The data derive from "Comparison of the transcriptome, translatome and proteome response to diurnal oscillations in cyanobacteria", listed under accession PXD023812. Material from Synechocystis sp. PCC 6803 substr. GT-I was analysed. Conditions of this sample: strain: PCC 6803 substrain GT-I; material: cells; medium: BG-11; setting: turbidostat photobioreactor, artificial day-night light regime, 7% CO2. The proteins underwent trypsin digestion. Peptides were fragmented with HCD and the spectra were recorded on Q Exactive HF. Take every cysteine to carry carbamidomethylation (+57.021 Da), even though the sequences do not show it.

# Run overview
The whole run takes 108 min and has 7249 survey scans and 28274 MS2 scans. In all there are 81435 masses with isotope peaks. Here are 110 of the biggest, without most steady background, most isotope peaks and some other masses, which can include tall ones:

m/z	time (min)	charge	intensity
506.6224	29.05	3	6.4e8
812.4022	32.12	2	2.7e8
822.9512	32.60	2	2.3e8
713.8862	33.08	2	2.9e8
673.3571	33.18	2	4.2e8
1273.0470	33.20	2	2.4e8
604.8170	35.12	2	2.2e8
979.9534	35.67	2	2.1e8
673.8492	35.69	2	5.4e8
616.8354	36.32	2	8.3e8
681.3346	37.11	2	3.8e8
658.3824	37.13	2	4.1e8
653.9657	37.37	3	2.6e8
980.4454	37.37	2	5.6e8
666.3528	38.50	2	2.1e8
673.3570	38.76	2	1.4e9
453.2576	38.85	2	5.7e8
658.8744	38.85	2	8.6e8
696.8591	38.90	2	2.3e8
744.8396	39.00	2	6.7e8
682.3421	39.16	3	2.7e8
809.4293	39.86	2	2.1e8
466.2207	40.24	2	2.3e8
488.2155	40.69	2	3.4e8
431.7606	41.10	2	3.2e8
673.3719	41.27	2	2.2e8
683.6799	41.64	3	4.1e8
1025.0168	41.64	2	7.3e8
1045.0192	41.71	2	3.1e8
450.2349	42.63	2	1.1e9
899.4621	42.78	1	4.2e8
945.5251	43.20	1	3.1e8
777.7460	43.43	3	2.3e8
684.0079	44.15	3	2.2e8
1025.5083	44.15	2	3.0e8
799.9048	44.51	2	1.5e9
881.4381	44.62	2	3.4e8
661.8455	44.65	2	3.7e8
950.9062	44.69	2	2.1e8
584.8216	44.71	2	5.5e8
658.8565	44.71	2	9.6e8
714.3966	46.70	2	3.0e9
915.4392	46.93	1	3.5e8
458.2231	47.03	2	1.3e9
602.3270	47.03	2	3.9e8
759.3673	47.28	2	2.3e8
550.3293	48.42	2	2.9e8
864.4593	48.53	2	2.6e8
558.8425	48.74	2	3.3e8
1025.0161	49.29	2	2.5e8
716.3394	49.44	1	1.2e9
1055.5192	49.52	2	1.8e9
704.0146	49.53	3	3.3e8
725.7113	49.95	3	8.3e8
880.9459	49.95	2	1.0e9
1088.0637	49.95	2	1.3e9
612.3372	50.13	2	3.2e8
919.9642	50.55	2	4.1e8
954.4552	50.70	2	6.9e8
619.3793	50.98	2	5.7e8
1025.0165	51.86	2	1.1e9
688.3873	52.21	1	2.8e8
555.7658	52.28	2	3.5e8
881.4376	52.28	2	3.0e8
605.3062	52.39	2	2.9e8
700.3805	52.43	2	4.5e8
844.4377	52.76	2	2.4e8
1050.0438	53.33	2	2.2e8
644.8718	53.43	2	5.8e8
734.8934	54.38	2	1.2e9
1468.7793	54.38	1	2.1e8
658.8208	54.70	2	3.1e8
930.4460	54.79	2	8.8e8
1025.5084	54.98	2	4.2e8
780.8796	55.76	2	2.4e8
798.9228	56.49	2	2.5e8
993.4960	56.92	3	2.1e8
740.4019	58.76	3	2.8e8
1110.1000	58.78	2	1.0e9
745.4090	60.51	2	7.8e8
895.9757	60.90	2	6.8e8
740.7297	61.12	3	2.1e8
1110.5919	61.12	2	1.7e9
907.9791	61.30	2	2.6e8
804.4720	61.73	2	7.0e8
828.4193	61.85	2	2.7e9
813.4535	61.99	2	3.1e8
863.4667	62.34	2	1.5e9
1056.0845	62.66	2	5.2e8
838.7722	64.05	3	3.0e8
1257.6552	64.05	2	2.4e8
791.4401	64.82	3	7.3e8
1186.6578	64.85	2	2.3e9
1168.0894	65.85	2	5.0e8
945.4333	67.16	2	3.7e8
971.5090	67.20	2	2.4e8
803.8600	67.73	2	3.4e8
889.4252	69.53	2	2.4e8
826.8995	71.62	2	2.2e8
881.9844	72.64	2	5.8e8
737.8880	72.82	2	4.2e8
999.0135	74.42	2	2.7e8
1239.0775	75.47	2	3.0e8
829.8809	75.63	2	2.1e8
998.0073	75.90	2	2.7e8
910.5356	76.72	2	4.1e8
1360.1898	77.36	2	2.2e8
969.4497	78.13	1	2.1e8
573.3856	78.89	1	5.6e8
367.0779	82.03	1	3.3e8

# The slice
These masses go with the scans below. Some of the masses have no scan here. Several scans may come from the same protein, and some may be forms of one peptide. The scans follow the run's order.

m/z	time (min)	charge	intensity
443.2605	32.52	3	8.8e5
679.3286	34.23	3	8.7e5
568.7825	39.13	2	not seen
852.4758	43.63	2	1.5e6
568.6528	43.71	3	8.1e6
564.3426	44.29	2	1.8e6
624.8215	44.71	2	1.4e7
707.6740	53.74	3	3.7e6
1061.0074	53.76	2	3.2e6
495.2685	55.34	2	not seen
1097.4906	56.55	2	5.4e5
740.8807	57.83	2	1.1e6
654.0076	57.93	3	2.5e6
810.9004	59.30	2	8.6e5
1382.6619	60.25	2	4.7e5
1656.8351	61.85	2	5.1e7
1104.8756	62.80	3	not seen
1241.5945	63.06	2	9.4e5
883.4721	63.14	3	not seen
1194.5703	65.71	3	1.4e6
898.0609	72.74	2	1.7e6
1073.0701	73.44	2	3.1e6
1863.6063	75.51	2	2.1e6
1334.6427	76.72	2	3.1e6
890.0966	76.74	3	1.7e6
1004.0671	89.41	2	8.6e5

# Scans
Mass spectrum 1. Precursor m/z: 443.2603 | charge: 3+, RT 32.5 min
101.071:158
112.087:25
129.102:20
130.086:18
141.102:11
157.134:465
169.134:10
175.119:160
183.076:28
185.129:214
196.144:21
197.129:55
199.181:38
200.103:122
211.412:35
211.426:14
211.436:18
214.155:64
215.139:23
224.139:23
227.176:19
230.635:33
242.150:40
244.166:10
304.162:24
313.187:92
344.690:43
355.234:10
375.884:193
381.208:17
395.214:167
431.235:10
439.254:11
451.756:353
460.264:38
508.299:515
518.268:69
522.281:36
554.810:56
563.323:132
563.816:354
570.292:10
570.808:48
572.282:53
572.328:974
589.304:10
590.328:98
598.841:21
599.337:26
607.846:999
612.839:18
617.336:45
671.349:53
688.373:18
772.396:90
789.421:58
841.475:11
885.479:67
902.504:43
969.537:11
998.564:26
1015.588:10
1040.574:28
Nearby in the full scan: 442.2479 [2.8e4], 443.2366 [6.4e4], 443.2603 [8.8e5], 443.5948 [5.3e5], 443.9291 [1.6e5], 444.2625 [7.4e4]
Plausible peptides:
- LAQLLTVERER (confidence 99%)
Protein: Large ribosomal subunit protein uL29 (rpmC, P73312)
Marked peaks:
175.119: y1
304.162: y2
460.264: y3
230.635: y3 2+
589.304: y4
688.373: y5
344.690: y5 2+
789.421: y6
395.214: y6 2+
902.504: y7
451.756: y7 2+
1015.588: y8
508.299: y8 2+
572.328: y9 2+
607.846: y10 2+
185.129: b2
313.187: b3
572.282: y4-NH3
671.349: y5-NH3
772.396: y6-NH3
885.479: y7-NH3
998.564: y8-NH3
563.323: y9-H2O 2+
563.816: y9-NH3 2+
598.841: y10-H2O 2+
599.337: y10-NH3 2+
157.134: a2
197.129: internal-LT-H2O
199.181: internal-LL-CO
200.103: internal-AQ
214.155: internal-QL-CO
215.139: internal-LT
227.176: internal-LL
242.150: internal-QL
355.234: internal-QLL
101.071: immonium Q
112.087: immonium R-NH3

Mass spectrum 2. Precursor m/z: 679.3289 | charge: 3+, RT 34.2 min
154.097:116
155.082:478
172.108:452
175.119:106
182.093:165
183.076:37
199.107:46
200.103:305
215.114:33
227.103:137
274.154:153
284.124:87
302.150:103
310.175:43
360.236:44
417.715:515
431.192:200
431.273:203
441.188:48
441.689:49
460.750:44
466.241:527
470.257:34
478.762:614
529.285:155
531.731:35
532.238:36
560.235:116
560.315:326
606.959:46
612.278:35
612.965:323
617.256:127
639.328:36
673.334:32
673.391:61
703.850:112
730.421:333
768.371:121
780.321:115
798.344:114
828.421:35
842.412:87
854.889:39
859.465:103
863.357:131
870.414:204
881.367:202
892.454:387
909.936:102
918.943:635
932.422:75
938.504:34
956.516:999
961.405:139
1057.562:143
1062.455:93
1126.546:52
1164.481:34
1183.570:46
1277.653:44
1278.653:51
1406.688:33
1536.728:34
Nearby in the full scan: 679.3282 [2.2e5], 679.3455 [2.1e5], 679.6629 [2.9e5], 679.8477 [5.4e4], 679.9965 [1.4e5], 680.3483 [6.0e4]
Plausible peptides:
- QAPGFEEGYTPEGIEAGRK (confidence 99%)
Protein: Putative carboxymethylenebutenolidase (sll1298, P73163)
Marked peaks:
360.236: y3
431.273: y4
560.315: y5
730.421: y7
859.465: y8
956.516: y9
478.762: y9 2+
1057.562: y10
529.285: y10 2+
1277.653: y12
639.328: y12 2+
1406.688: y13
703.850: y13 2+
768.371: y14 2+
870.414: y16 2+
918.943: y17 2+
612.965: y17 3+
200.103: b2
938.504: y9-H2O
909.936: y17-H2O 2+
182.093: b2-H2O
183.076: b2-NH3
612.278: b6-H2O
798.344: b8-H2O
961.405: b9-H2O
1062.455: b10-H2O
172.108: a2
155.082: internal-PG
199.107: internal-TP
227.103: internal-PE
284.124: internal-PEG
302.150: internal-PGF
431.192: internal-PGFE
560.235: internal-PGFEE
617.256: internal-PGFEEG
1278.653: y12 iso1

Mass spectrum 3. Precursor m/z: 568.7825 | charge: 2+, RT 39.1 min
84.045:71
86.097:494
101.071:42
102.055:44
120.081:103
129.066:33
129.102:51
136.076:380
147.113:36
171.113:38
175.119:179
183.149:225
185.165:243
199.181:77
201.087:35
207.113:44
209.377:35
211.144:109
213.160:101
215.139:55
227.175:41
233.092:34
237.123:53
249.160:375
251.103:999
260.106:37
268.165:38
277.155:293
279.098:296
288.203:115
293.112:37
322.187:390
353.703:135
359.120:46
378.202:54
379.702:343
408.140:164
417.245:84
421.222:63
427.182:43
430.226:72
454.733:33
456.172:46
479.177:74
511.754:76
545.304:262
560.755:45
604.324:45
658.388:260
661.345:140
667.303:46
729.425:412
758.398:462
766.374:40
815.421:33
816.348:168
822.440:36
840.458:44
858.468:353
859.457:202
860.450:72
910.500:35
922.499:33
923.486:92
Plausible peptides:
- DYEAIQELR (confidence 99%)
Protein: Sll1355 protein (sll1355, P73513)
Marked peaks:
175.119: y1
288.203: y2
417.245: y3
545.304: y4
658.388: y5
729.425: y6
858.468: y7
279.098: b2
408.140: b3
479.177: b4
840.458: y7-H2O
421.222: y7-NH3 2+
251.103: a2
201.087: internal-EA
293.112: internal-YE
84.045: immonium E-H2O
86.097: immonium L/I
101.071: immonium Q
102.055: immonium E
136.076: immonium Y

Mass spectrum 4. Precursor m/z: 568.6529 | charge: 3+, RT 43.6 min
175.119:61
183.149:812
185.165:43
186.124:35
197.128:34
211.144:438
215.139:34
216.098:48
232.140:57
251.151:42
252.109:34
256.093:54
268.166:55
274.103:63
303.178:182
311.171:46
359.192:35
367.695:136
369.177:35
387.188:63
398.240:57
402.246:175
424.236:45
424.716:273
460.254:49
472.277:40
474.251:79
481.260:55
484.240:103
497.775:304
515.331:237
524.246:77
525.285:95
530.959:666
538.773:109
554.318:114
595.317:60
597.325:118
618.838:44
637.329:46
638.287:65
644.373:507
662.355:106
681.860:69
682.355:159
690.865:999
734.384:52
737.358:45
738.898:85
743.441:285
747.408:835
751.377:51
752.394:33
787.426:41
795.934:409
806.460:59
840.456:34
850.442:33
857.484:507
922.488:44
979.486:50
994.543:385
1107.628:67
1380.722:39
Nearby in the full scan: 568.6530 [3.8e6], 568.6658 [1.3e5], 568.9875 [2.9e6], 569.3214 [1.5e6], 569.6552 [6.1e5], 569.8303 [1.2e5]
Plausible peptides:
- IPLGSEIHNVELVAGR (confidence 99%)
Protein: Large ribosomal subunit protein uL2 (rplB, P73317)
Marked peaks:
175.119: y1
232.140: y2
303.178: y3
402.246: y4
515.331: y5
644.373: y6
743.441: y7
857.484: y8
994.543: y9
497.775: y9 2+
1107.628: y10
554.318: y10 2+
618.838: y11 2+
662.355: y12 2+
1380.722: y13
690.865: y13 2+
747.408: y14 2+
795.934: y15 2+
530.959: y15 3+
211.144: b2
597.325: b6
424.236: b8 2+
481.260: b9 2+
595.317: b11 2+
840.456: y8-NH3
681.860: y13-H2O 2+
682.355: y13-NH3 2+
738.898: y14-NH3 2+
787.426: y15-NH3 2+
183.149: a2
251.151: internal-IH
252.109: internal-HN
256.093: internal-GSE-H2O
268.166: internal-PLG
274.103: internal-GSE
387.188: internal-LGSE
484.240: internal-PLGSE

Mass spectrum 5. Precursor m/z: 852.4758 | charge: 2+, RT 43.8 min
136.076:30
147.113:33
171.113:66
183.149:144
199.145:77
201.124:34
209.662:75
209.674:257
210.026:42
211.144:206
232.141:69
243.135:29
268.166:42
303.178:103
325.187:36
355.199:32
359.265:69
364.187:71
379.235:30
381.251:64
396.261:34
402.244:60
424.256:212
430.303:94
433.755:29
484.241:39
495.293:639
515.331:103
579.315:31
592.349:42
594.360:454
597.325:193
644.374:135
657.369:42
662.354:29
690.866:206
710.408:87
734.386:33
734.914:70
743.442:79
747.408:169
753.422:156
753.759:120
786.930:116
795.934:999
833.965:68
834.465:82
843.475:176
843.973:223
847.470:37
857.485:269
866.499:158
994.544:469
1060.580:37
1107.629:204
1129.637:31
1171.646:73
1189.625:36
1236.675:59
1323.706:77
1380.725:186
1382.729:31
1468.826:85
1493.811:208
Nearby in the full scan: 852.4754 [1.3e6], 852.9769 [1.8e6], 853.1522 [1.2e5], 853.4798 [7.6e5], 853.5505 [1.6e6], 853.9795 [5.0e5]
Same neutral mass as scan 4, at another charge and at about the same time. Shared peaks include that scan's y8, y9, y10, y12 2+, y13, y13 2+, y14 2+ and y15 2+.
Plausible peptides:
- IPLGSEIHNVELVAGR (confidence 99%)
Protein: Large ribosomal subunit protein uL2 (rplB, P73317)
Marked peaks:
232.141: y2
303.178: y3
402.244: y4
515.331: y5
644.374: y6
743.442: y7
857.485: y8
994.544: y9
1107.629: y10
1236.675: y11
1323.706: y12
662.354: y12 2+
1380.725: y13
690.866: y13 2+
1493.811: y14
747.408: y14 2+
795.934: y15 2+
211.144: b2
381.251: b4
597.325: b6
710.408: b7
847.470: b8
1060.580: b10
1189.625: b11
786.930: y15-H2O 2+
579.315: b6-H2O
183.149: a2
843.475: prec-H2O 2+
171.113: internal-LG
243.135: internal-EI
268.166: internal-PLG
355.199: internal-PLGS
484.241: internal-PLGSE
843.973: prec-H2O 2+ iso1

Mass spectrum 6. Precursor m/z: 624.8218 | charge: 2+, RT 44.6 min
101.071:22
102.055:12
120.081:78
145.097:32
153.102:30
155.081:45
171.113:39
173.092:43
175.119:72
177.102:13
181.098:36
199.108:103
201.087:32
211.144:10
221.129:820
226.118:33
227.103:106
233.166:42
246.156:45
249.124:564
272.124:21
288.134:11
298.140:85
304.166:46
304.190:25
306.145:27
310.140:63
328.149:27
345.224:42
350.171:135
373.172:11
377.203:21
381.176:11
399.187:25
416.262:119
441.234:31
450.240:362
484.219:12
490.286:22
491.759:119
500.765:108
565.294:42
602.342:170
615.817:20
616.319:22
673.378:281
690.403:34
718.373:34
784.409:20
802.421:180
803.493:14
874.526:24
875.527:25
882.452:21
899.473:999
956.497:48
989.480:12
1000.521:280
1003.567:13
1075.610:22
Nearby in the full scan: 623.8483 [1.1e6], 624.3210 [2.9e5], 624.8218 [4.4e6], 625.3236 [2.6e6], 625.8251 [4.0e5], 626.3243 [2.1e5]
Plausible peptides:
- TFTPEAWAVAR (confidence 99%)
Protein: Uncharacterized protein ssr3122 (ssr3122, P73055)
Marked peaks:
175.119: y1
246.156: y2
345.224: y3
416.262: y4
602.342: y5
673.378: y6
802.421: y7
899.473: y8
450.240: y8 2+
1000.521: y9
500.765: y9 2+
249.124: b2
350.171: b3
784.409: y7-H2O
882.452: y8-NH3
441.234: y8-H2O 2+
491.759: y9-H2O 2+
565.294: y10-H2O 2+
221.129: a2
615.817: prec-H2O 2+
171.113: internal-AV
181.098: internal-TP-H2O
199.108: internal-TP
201.087: internal-EA
227.103: internal-PE
298.140: internal-PEA
310.140: internal-TPE-H2O
328.149: internal-TPE
399.187: internal-TPEA
484.219: internal-PEAW
102.055: immonium E
120.081: immonium F
616.319: prec-H2O 2+ iso1
Probable co-eluting peptide: ATAEALSILTEK (2+, m/z 623.85): b2 173.092, b4 373.172, y3 377.203, y4 490.286, y6 690.403, y7 803.493, y8 874.526, y9 1003.567

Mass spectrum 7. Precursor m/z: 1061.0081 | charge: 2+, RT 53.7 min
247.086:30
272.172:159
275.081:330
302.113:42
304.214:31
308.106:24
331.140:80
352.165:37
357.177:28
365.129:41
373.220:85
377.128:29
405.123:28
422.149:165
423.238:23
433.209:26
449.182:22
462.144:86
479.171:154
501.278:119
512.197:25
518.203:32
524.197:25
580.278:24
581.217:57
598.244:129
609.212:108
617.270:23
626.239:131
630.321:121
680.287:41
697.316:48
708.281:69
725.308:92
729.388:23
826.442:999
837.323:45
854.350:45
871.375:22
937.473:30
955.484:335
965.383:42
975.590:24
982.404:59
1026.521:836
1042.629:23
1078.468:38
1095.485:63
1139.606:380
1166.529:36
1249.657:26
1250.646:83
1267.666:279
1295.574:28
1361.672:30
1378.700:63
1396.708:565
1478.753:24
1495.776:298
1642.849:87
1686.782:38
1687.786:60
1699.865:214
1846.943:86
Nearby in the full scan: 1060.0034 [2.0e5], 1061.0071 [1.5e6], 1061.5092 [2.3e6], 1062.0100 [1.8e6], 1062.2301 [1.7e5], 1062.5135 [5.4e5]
Plausible peptides:
- NCFGFVEQIAEPVEQTPR (confidence 99%)
Protein: Sll0518 protein (sll0518, Q55466)
Marked peaks:
272.172: y2
373.220: y3
501.278: y4
630.321: y5
729.388: y6
826.442: y7
955.484: y8
1026.521: y9
1139.606: y10
1267.666: y11
1396.708: y12
1495.776: y13
1642.849: y14
1699.865: y15
1846.943: y16
275.081: b2
422.149: b3
479.171: b4
626.239: b5
725.308: b6
854.350: b7
982.404: b8
1095.485: b9
1166.529: b10
1295.574: b11
937.473: y8-H2O
1249.657: y11-H2O
1250.646: y11-NH3
1378.700: y12-H2O
1478.753: y13-NH3
405.123: b3-NH3
462.144: b4-NH3
609.212: b5-NH3
708.281: b6-NH3
837.323: b7-NH3
965.383: b8-NH3
1078.468: b9-NH3
247.086: a2
598.244: a5
697.316: a6
308.106: internal-CF
352.165: internal-FGF
357.177: internal-VEQ
365.129: internal-CFG
433.209: internal-GFVE
512.197: internal-CFGF

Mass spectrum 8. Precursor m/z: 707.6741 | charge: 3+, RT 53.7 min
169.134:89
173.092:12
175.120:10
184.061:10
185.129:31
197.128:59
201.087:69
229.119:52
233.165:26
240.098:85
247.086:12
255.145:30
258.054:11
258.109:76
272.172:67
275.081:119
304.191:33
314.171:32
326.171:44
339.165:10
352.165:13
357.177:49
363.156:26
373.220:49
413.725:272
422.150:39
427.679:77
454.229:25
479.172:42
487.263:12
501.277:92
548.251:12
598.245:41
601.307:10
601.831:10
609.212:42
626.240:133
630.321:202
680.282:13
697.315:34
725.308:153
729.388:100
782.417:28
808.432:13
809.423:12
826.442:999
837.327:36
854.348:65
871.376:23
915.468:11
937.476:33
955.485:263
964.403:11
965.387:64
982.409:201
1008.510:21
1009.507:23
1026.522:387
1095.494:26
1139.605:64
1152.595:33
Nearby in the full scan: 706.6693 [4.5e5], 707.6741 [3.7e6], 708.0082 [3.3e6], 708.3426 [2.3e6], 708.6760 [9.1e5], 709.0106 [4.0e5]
The same neutral mass as scan 7, in a different charge state and at about the same time. The peaks in common include scan 7's y3, y4, y5, y6, y7, y8, y9 and y10.
Plausible peptides:
- NCFGFVEQIAEPVEQTPR (confidence 99%)
Protein: Sll0518 protein (sll0518, Q55466)
Marked peaks:
175.120: y1
272.172: y2
373.220: y3
501.277: y4
630.321: y5
729.388: y6
826.442: y7
413.725: y7 2+
955.485: y8
1026.522: y9
1139.605: y10
275.081: b2
422.150: b3
479.172: b4
626.240: b5
725.308: b6
854.348: b7
982.409: b8
1095.494: b9
255.145: y2-NH3
808.432: y7-H2O
809.423: y7-NH3
937.476: y8-H2O
1008.510: y9-H2O
258.054: b2-NH3
609.212: b5-NH3
837.327: b7-NH3
964.403: b8-H2O
965.387: b8-NH3
247.086: a2
598.245: a5
697.315: a6
169.134: internal-PV-CO
173.092: internal-AE-CO
185.129: internal-IA
197.128: internal-PV
201.087: internal-AE
229.119: internal-VE
240.098: internal-EQ-H2O
258.109: internal-EQ
314.171: internal-IAE
326.171: internal-EPV
339.165: internal-VEQ-H2O
352.165: internal-FGF
357.177: internal-VEQ
454.229: internal-PVEQ
1009.507: y9-H2O iso1

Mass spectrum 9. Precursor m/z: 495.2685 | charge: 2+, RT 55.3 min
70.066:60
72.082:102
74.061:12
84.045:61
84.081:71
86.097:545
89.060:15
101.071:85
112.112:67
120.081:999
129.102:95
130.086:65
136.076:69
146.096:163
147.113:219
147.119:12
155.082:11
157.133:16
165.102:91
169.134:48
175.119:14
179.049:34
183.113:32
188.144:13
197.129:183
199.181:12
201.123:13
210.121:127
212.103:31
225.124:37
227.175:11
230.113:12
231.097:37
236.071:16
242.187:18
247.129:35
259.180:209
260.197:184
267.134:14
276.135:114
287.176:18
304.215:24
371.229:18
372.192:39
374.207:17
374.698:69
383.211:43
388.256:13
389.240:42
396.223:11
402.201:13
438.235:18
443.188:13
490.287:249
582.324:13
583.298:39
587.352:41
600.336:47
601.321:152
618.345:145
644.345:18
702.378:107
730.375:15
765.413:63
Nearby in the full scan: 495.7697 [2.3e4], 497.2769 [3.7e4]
Plausible peptides:
- (pyro)-QLFQTELK (confidence 99%)
Protein: Putative carboxymethylenebutenolidase (sll1298, P73163)
Marked peaks:
147.113: y1
260.197: y2
389.240: y3
490.287: y4
618.345: y5
765.413: y6
383.211: y6 2+
225.124: b2
372.192: b3
129.102: y1-H2O
130.086: y1-NH3
242.187: y2-H2O
371.229: y3-H2O
600.336: y5-H2O
601.321: y5-NH3
374.207: y6-H2O 2+
374.698: y6-NH3 2+
84.045: a1
197.129: a2
212.103: internal-QT-H2O
230.113: internal-QT
231.097: internal-TE
276.135: internal-FQ
74.061: immonium T
84.081: immonium K-NH3
86.097: immonium L/I
101.071: immonium Q
120.081: immonium F

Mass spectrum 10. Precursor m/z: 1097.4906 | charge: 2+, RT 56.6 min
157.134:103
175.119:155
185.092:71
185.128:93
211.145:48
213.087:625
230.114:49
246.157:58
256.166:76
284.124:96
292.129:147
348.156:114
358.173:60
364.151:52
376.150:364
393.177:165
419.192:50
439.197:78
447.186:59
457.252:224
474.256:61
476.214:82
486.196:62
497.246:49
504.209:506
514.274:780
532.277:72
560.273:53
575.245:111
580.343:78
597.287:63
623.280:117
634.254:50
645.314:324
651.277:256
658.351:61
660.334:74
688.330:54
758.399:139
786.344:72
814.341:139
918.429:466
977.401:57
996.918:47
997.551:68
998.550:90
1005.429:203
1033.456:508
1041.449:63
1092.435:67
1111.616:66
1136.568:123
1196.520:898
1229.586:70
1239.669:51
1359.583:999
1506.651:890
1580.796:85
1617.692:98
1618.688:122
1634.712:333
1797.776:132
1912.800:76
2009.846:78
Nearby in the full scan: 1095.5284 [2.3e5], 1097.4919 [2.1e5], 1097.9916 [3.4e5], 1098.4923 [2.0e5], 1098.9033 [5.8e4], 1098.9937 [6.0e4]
Plausible peptides:
- IAPDYQFYYDCLMGPNAR (confidence 99%)
Protein: Diflavin flavoprotein A 1 (dfa1, Q55393)
Marked peaks:
175.119: y1
246.157: y2
457.252: y4
514.274: y5
645.314: y6
758.399: y7
918.429: y8
1033.456: y9
1196.520: y10
1359.583: y11
1506.651: y12
1634.712: y13
1797.776: y14
1912.800: y15
2009.846: y16
1005.429: y16 2+
185.128: b2
560.273: b5
688.330: b6
497.246: y5-NH3
1617.692: y13-NH3
996.918: y16-NH3 2+
157.134: a2
532.277: a5
660.334: a6
185.092: internal-PD-CO
213.087: internal-PD
284.124: internal-APD
292.129: internal-YQ
376.150: internal-PDY
439.197: internal-YQF
447.186: internal-APDY
504.209: internal-PDYQ
651.277: internal-PDYQF
814.341: internal-PDYQFY
1618.688: y13-NH3 iso1

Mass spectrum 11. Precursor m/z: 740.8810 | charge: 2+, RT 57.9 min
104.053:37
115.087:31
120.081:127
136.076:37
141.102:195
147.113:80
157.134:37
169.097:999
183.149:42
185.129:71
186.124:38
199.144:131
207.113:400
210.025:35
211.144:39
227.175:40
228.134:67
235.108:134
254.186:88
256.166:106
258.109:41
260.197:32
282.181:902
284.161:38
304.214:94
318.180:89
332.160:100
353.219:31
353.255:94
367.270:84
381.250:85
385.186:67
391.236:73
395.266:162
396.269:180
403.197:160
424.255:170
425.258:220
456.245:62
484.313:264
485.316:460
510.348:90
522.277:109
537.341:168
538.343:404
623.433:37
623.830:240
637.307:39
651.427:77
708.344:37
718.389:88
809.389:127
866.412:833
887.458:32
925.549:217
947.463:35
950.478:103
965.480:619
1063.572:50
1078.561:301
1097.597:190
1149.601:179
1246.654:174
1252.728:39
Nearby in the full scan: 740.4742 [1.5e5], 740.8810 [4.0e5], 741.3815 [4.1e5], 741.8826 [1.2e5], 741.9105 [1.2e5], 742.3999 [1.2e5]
Plausible peptides:
- SFPAIVGTADMMLK (confidence 99%)
Protein: Carboxysome assembly protein CcmO (ccmO, Q55121)
Marked peaks:
147.113: y1
260.197: y2
391.236: y3
522.277: y4
637.307: y5
708.344: y6
809.389: y7
866.412: y8
965.480: y9
1078.561: y10
1149.601: y11
1246.654: y12
623.830: y12 2+
235.108: b2
332.160: b3
403.197: b4
947.463: y9-H2O
385.186: b4-H2O
207.113: a2
282.181: internal-PAI
381.250: internal-PAIV
104.053: immonium M
120.081: immonium F

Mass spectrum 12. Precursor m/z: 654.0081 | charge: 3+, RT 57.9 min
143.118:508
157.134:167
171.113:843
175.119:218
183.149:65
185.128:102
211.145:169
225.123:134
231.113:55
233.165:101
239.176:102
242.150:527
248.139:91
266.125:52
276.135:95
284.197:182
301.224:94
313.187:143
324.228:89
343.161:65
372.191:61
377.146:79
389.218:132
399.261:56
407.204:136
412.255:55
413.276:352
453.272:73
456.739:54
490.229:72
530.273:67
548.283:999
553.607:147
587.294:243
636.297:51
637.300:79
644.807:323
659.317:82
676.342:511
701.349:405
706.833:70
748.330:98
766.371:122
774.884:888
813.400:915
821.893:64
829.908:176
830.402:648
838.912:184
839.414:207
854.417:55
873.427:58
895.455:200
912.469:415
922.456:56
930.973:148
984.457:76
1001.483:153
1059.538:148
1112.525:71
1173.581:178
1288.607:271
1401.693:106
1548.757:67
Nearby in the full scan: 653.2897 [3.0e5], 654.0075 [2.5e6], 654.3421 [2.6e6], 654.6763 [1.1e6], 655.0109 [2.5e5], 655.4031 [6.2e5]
Plausible peptides:
- VALQFLDNFVHQPFER (confidence 99%)
Protein: Diflavin flavoprotein A 1 (dfa1, Q55393)
Marked peaks:
175.119: y1
548.283: y4
676.342: y5
813.400: y6
407.204: y6 2+
912.469: y7
456.739: y7 2+
1059.538: y8
530.273: y8 2+
1173.581: y9
587.294: y9 2+
1288.607: y10
644.807: y10 2+
1401.693: y11
701.349: y11 2+
1548.757: y12
774.884: y12 2+
838.912: y13 2+
895.455: y14 2+
930.973: y15 2+
171.113: b2
284.197: b3
412.255: b4
659.317: y5-NH3
636.297: y10-NH3 2+
766.371: y12-NH3 2+
829.908: y13-H2O 2+
830.402: y13-NH3 2+
922.456: y15-NH3 2+
143.118: a2
157.134: internal-AL-CO
185.128: internal-AL
242.150: internal-LQ
248.139: internal-QF-CO
266.125: internal-HQ
276.135: internal-QF
313.187: internal-ALQ
343.161: internal-LDN
377.146: internal-DNF
389.218: internal-LQF
490.229: internal-FLDN
839.414: y13 2+ iso1

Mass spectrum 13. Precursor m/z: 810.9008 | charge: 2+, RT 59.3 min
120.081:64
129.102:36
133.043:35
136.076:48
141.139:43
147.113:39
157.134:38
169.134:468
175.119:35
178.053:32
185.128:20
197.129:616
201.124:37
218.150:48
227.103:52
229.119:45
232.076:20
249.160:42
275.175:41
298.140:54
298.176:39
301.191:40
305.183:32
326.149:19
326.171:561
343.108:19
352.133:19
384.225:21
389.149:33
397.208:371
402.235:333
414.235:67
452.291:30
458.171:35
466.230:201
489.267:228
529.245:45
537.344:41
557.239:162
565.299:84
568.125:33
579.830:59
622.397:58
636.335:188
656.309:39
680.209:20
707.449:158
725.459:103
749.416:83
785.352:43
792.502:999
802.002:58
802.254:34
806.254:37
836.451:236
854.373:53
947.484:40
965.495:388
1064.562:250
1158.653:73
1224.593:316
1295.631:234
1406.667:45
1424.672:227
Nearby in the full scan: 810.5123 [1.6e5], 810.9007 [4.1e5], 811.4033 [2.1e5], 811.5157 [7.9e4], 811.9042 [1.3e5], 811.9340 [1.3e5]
Plausible peptides:
- (+26)-VAEACVESLFSPSAK (confidence 90%)
Protein: Ycf39 protein (ycf39, P74029)
Marked peaks:
147.113: y1
218.150: y2
305.183: y3
402.235: y4
489.267: y5
636.335: y6
749.416: y7
836.451: y8
965.495: y9
1064.562: y10
1224.593: y11
1295.631: y12
1424.672: y13
197.129: b2
326.171: b3
397.208: b4
557.239: b5
656.309: b6
785.352: b7
129.102: y1-H2O
201.124: y2-NH3
384.225: y4-H2O
947.484: y9-H2O
1406.667: y13-H2O
854.373: b8-H2O
169.134: a2
298.176: a3
529.245: a5
229.119: internal-VE
232.076: internal-AC
389.149: internal-CVE
120.081: immonium F
133.043: immonium C(cam)

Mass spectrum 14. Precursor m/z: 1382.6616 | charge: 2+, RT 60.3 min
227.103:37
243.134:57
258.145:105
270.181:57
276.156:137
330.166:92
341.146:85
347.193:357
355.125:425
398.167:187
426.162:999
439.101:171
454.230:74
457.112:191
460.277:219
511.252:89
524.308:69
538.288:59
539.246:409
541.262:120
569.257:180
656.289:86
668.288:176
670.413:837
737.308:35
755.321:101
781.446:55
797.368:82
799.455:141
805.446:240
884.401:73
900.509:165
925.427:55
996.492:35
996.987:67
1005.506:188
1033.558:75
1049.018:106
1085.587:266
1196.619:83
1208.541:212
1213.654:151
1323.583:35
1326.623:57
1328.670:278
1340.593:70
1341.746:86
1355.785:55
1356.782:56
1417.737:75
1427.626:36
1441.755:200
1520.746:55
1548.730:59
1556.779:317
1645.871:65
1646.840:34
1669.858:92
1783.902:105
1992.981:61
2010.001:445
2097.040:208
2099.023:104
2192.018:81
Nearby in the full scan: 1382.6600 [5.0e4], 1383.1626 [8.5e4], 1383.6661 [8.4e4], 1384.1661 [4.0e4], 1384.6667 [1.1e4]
Plausible peptides:
- (pyro)-QENALESPENLDLDQGQTEPLLAEK (confidence 99%)
Protein: Sll0518 protein (sll0518, Q55466)
Marked peaks:
276.156: y2
347.193: y3
460.277: y4
670.413: y6
799.455: y7
900.509: y8
1085.587: y10
1213.654: y11
1328.670: y12
1441.755: y13
1556.779: y14
1669.858: y15
1783.902: y16
2010.001: y18
1005.506: y18 2+
2097.040: y19
1049.018: y19 2+
355.125: b3
426.162: b4
539.246: b5
668.288: b6
755.321: b7
1208.541: b11
258.145: y2-H2O
330.166: y3-NH3
781.446: y7-H2O
1196.619: y11-NH3
1992.981: y18-NH3
996.492: y18-H2O 2+
996.987: y18-NH3 2+
737.308: b7-H2O
398.167: a4
511.252: a5
227.103: internal-PE
243.134: internal-LE
341.146: internal-PEN
454.230: internal-PENL
524.308: internal-PLLAE
569.257: internal-PENLD

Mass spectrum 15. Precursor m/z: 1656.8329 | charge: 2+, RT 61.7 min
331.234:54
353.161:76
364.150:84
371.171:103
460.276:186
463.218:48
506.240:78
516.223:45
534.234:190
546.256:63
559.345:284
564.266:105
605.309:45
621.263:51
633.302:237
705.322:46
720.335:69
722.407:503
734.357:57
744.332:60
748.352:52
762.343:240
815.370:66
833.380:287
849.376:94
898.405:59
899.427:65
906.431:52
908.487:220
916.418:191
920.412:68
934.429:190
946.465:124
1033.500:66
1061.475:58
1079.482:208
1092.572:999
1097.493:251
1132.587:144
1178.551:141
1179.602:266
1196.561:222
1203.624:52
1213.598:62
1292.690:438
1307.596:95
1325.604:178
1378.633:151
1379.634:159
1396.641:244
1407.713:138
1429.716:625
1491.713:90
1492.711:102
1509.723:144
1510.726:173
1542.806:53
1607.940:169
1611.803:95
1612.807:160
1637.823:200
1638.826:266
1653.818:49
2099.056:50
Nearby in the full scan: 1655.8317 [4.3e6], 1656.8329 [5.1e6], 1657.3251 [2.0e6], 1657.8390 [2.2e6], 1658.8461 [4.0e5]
Plausible peptides:
- TPETDLLETNVAAADDLIPEAPANTTLDTTAK with an M+1 precursor (confidence 60%)
Protein: Sll0518 protein (sll0518, Q55466), if the peptide is right
Marked peaks:
1132.587: y11
1203.624: y12
1429.716: y14
1542.806: y15
2099.056: y21
1213.598: b11
1097.493: b10-NH3
1196.561: b11-NH3

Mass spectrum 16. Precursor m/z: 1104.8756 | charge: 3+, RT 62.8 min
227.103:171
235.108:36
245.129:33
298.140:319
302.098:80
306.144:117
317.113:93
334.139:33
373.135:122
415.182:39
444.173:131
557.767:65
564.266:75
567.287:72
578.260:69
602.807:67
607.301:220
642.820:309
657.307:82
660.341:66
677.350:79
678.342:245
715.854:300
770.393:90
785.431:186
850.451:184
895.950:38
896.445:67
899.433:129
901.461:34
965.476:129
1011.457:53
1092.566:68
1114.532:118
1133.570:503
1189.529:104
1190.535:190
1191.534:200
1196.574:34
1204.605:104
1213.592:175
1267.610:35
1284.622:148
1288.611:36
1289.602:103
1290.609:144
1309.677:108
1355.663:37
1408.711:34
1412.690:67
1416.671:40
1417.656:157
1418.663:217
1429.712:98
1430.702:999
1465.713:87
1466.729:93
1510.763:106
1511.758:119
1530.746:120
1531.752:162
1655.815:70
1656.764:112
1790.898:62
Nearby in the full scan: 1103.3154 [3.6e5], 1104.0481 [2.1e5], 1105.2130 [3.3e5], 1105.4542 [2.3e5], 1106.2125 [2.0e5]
Plausible peptides:
- TPETDLLETNVAAADDLIPEAPAN(deam)TTLDTTAK (confidence 85%)
Protein: Sll0518 protein (sll0518, Q55466)
Marked peaks:
850.451: y8
965.476: y9
1133.570: y11
567.287: y11 2+
1204.605: y12
602.807: y12 2+
1430.702: y14
715.854: y14 2+
657.307: b6
770.393: b7
899.433: b8
1114.532: b10
1213.592: b11
1284.622: b12
1355.663: b13
1656.764: b16
1412.690: y14-H2O
1196.574: b11-NH3
1267.610: b12-NH3
1408.711: b14-H2O
227.103: internal-PE
298.140: internal-PEA
302.098: internal-ADD
373.135: internal-AADD
415.182: internal-ADDL

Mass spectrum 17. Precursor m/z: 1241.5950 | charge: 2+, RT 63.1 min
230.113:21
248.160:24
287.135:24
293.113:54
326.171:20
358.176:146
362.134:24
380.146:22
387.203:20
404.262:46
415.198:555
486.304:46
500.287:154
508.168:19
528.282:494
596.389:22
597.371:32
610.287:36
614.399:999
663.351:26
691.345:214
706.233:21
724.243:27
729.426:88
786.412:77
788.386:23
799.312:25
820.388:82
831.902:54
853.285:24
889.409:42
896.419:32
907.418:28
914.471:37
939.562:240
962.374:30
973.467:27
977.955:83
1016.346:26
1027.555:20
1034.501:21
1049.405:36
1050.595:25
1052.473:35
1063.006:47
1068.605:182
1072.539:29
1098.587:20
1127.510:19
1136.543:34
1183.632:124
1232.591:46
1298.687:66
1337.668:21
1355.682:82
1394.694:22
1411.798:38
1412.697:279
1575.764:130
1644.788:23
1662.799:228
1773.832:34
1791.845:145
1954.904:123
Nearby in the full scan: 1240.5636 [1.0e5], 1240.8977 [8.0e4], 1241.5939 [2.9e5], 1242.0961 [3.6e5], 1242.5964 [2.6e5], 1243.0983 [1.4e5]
Plausible peptides:
- (pyro)-QVFGLYESYGGDDEPIDPLRTK (confidence 99%)
Protein: Diflavin flavoprotein A 1 (dfa1, Q55393)
Marked peaks:
248.160: y2
404.262: y3
614.399: y5
729.426: y6
939.562: y8
1068.605: y9
1183.632: y10
1355.682: y12
1412.697: y13
1575.764: y14
788.386: y14 2+
1662.799: y15
831.902: y15 2+
1791.845: y16
896.419: y16 2+
1954.904: y17
977.955: y17 2+
1034.501: y18 2+
1063.006: y19 2+
1136.543: y20 2+
358.176: b3
415.198: b4
528.282: b5
691.345: b6
820.388: b7
907.418: b8
1127.510: b10
596.389: y5-H2O
597.371: y5-NH3
1050.595: y9-H2O
1337.668: y12-H2O
1394.694: y13-H2O
1644.788: y15-H2O
1773.832: y16-H2O
889.409: b8-H2O
1052.473: b9-H2O
387.203: a4
500.287: a5
663.351: a6
1232.591: prec-H2O 2+
293.113: internal-YE
326.171: internal-PID
362.134: internal-YES-H2O
380.146: internal-YES

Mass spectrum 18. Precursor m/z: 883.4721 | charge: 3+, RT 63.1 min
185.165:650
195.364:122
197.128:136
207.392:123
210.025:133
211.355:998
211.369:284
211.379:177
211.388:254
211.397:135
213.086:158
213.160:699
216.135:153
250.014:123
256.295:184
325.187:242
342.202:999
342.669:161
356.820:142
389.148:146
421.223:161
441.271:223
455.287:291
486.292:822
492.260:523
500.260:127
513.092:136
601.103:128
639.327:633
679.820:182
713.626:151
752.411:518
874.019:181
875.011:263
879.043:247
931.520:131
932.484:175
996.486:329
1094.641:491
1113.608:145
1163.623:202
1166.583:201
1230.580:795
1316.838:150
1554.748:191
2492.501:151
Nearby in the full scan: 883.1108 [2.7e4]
Plausible peptides:
- IVEIVSKPDIPVQSFDELFAM(ox)VR (confidence 99%)
Protein: Ycf39 protein (ycf39, P74029)
Marked peaks:
421.223: y3
492.260: y4
639.327: y5
752.411: y6
996.486: y8
1230.580: y10
679.820: y11 2+
1554.748: y13
213.160: b2
342.202: b3
455.287: b4
1094.641: b10
932.484: y8-CH4SO
1166.583: y10-CH4SO
185.165: a2
197.128: internal-PV
213.086: internal-PD
216.135: internal-SK
325.187: internal-PVQ
441.271: internal-VEIV

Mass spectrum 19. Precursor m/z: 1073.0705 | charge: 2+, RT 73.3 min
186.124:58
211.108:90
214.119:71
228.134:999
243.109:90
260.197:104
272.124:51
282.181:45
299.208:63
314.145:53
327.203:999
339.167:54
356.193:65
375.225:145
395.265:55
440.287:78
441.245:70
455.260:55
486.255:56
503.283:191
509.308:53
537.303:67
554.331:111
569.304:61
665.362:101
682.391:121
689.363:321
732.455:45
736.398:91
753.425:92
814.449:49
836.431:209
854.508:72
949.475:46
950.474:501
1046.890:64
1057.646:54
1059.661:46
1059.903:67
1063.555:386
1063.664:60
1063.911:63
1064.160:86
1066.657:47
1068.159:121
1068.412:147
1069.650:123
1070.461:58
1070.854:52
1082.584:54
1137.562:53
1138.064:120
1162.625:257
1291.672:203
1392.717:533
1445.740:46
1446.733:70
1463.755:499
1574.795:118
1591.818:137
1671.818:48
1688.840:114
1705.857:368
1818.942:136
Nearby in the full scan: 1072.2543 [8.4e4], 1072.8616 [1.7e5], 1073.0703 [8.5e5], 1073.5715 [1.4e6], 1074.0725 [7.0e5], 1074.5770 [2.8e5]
Plausible peptides:
- INVLNQATEVINFWQDLK (confidence 99%)
Protein: Probable small ribosomal subunit protein cS23 (slr0923, Q55385)
Marked peaks:
260.197: y2
375.225: y3
503.283: y4
689.363: y5
836.431: y6
950.474: y7
1063.555: y8
1162.625: y9
1291.672: y10
1392.717: y11
1463.755: y12
1591.818: y13
1705.857: y14
1818.942: y15
228.134: b2
327.203: b3
440.287: b4
554.331: b5
682.391: b6
753.425: b7
1082.584: b10
486.255: y4-NH3
1445.740: y12-H2O
1446.733: y12-NH3
1574.795: y13-NH3
1688.840: y14-NH3
211.108: b2-NH3
537.303: b5-NH3
665.362: b6-NH3
736.398: b7-NH3
299.208: a3
186.124: internal-NV-CO
214.119: internal-NV
243.109: internal-NQ
314.145: internal-NQA
356.193: internal-LNQ
441.245: internal-NVLN
455.260: internal-VLNQ

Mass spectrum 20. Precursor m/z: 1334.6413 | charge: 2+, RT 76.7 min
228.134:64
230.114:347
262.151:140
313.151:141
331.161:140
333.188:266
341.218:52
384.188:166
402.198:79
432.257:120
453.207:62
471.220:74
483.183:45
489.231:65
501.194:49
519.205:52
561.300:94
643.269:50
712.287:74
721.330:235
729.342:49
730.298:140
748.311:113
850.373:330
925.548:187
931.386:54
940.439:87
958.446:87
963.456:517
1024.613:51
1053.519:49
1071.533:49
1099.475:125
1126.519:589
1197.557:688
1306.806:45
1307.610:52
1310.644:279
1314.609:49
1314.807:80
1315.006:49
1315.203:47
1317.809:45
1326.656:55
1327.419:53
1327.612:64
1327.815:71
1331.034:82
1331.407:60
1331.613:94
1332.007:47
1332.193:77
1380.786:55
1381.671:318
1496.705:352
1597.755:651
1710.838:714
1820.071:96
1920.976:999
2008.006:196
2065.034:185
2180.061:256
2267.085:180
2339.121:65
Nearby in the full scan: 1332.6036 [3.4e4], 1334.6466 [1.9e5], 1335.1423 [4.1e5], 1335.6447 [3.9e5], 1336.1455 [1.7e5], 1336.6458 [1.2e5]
Plausible peptides:
- TQTASN(deam)GSPILTDALAYLECEVASR (confidence 99%)
Protein: Diflavin flavoprotein A 1 (dfa1, Q55393)
Marked peaks:
262.151: y2
333.188: y3
432.257: y4
561.300: y5
721.330: y6
850.373: y7
963.456: y8
1126.519: y9
1197.557: y10
1310.644: y11
1381.671: y12
1496.705: y13
1597.755: y14
1710.838: y15
1920.976: y17
2008.006: y18
2065.034: y19
2180.061: y20
2267.085: y21
230.114: b2
331.161: b3
402.198: b4
489.231: b5
748.311: b8
958.446: b10
1071.533: b11
313.151: b3-H2O
384.188: b4-H2O
471.220: b5-H2O
643.269: b7-H2O
730.298: b8-H2O
940.439: b10-H2O
1053.519: b11-H2O

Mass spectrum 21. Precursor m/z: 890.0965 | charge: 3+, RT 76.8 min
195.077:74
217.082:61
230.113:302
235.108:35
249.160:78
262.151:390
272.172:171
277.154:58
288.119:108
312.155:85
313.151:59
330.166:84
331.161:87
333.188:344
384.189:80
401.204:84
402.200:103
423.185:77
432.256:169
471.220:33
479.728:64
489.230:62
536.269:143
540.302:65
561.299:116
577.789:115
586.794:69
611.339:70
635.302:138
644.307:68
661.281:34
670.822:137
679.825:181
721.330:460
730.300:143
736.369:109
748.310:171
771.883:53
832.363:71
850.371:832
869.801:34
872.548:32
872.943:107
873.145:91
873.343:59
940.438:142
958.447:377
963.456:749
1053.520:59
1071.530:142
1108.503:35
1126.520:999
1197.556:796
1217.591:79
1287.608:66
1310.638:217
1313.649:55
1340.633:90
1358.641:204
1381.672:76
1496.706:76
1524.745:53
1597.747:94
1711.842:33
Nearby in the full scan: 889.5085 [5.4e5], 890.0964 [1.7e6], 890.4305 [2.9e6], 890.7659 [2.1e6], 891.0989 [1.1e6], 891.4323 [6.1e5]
The same neutral mass as scan 20, at another charge and at about the same time. Recurring here: that scan's y7, y8, y9, y10, y11, y12, y13 and y14.
Plausible peptides:
- TQTASN(deam)GSPILTDALAYLECEVASR (confidence 95%)
Protein: Diflavin flavoprotein A 1 (dfa1, Q55393)
Marked peaks:
262.151: y2
333.188: y3
432.256: y4
561.299: y5
721.330: y6
850.371: y7
963.456: y8
1126.520: y9
1197.556: y10
1310.638: y11
1381.672: y12
1496.706: y13
1597.747: y14
230.113: b2
331.161: b3
402.200: b4
489.230: b5
661.281: b7
748.310: b8
958.447: b10
1071.530: b11
1287.608: b13
1358.641: b14
832.363: y7-H2O
1108.503: y9-H2O
313.151: b3-H2O
384.189: b4-H2O
471.220: b5-H2O
730.300: b8-H2O
940.438: b10-H2O
1053.520: b11-H2O
1340.633: b14-H2O
1524.745: b16-H2O
217.082: internal-TD
235.108: internal-AY
249.160: internal-YL-CO
277.154: internal-YL
288.119: internal-TDA
312.155: internal-LTD-H2O
330.166: internal-LTD
401.204: internal-LTDA
540.302: internal-PILTD
611.339: internal-PILTDA

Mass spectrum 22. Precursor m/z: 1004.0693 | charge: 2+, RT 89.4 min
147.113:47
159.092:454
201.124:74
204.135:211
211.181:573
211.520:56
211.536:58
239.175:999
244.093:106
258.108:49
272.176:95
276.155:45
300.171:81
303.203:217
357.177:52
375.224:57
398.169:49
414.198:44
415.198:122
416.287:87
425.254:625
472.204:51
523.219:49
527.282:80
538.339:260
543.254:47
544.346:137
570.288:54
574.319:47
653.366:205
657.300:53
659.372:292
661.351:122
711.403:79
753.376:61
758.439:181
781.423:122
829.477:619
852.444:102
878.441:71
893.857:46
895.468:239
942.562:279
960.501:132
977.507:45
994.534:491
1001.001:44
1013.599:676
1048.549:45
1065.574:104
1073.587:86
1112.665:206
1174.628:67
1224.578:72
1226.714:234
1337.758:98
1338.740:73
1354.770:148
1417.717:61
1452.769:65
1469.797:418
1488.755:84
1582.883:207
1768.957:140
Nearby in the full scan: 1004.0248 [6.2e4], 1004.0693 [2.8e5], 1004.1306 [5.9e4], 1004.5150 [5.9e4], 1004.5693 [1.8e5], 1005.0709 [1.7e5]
Plausible peptides:
- (+26)-VLWLDQNVAIAVDQIVGK (confidence 80%)
Protein: Probable small ribosomal subunit protein cS23 (slr0923, Q55385), if the peptide is right
Marked peaks:
147.113: y1
204.135: y2
303.203: y3
416.287: y4
544.346: y5
659.372: y6
758.439: y7
829.477: y8
942.562: y9
1013.599: y10
1112.665: y11
1226.714: y12
1354.770: y13
1469.797: y14
1582.883: y15
1768.957: y16
239.175: b2
425.254: b3
538.339: b4
653.366: b5
781.423: b6
895.468: b7
994.534: b8
1065.574: b9
1452.769: y14-NH3
878.441: b7-NH3
977.507: b8-NH3
1048.549: b9-NH3
211.181: a2
244.093: internal-DQ
272.176: internal-LW-CO
300.171: internal-LW
357.177: internal-LDQ
414.198: internal-AVDQ
415.198: internal-WLD
543.254: internal-WLDQ
159.092: immonium W

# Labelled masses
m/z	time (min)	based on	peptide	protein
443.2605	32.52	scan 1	LAQLLTVERER	rpmC
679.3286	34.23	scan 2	QAPGFEEGYTPEGIEAGRK	sll1298
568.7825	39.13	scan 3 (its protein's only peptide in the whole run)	DYEAIQELR	Sll1355 protein (P73513) (rests on one peptide)
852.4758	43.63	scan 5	IPLGSEIHNVELVAGR	rplB
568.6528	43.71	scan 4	IPLGSEIHNVELVAGR	rplB
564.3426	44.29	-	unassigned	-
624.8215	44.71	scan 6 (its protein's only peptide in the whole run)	TFTPEAWAVAR	ssr3122 (rests on one peptide)
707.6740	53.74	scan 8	NCFGFVEQIAEPVEQTPR	Sll0518 protein (Q55466)
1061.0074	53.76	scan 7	NCFGFVEQIAEPVEQTPR	Sll0518 protein (Q55466)
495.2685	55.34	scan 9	(pyro)-QLFQTELK	sll1298
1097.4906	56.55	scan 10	IAPDYQFYYDCLMGPNAR	dfa1
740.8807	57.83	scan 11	SFPAIVGTADMMLK	ccmO
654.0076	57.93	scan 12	VALQFLDNFVHQPFER	dfa1
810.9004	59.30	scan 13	(+26)-VAEACVESLFSPSAK	ycf39
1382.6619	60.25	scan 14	(pyro)-QENALESPENLDLDQGQTEPLLAEK	Sll0518 protein (Q55466)
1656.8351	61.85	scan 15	TPETDLLETNVAAADDLIPEAPANTTLDTTAK with an M+1 precursor (uncertain)	Sll0518 protein (Q55466), if the peptide is right
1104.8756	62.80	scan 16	TPETDLLETNVAAADDLIPEAPAN(deam)TTLDTTAK	Sll0518 protein (Q55466)
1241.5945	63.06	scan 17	(pyro)-QVFGLYESYGGDDEPIDPLRTK	dfa1
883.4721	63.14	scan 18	IVEIVSKPDIPVQSFDELFAM(ox)VR	ycf39
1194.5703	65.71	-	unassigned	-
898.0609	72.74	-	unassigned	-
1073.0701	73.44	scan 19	INVLNQATEVINFWQDLK	slr0923
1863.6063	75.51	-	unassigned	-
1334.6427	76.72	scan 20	TQTASN(deam)GSPILTDALAYLECEVASR	dfa1
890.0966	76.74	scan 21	TQTASN(deam)GSPILTDALAYLECEVASR	dfa1
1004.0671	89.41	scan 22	(+26)-VLWLDQNVAIAVDQIVGK (uncertain)	slr0923, if the peptide is right

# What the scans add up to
- Scans 2 and 9: 2 peptides of Putative carboxymethylenebutenolidase (sll1298, P73163). These scans cover residues 71-89 and 239-246 of its 246 residues.
- Scans 7, 8, 14 and 16: 3 peptides of Sll0518 protein (sll0518, Q55466). These scans cover residues 53-84, 236-253 and 278-302 of its 385 residues. Scan 15 may belong here too.
- Scans 10, 12, 17, 20 and 21: 4 peptides of Diflavin flavoprotein A 1 (dfa1, Q55393). These scans cover residues 118-133, 197-214, 345-366 and 513-537 of its 573 residues.
- Scans 13 and 18: 2 peptides of Ycf39 protein (ycf39, P74029). These scans cover residues 180-194 and 197-219 of its 219 residues.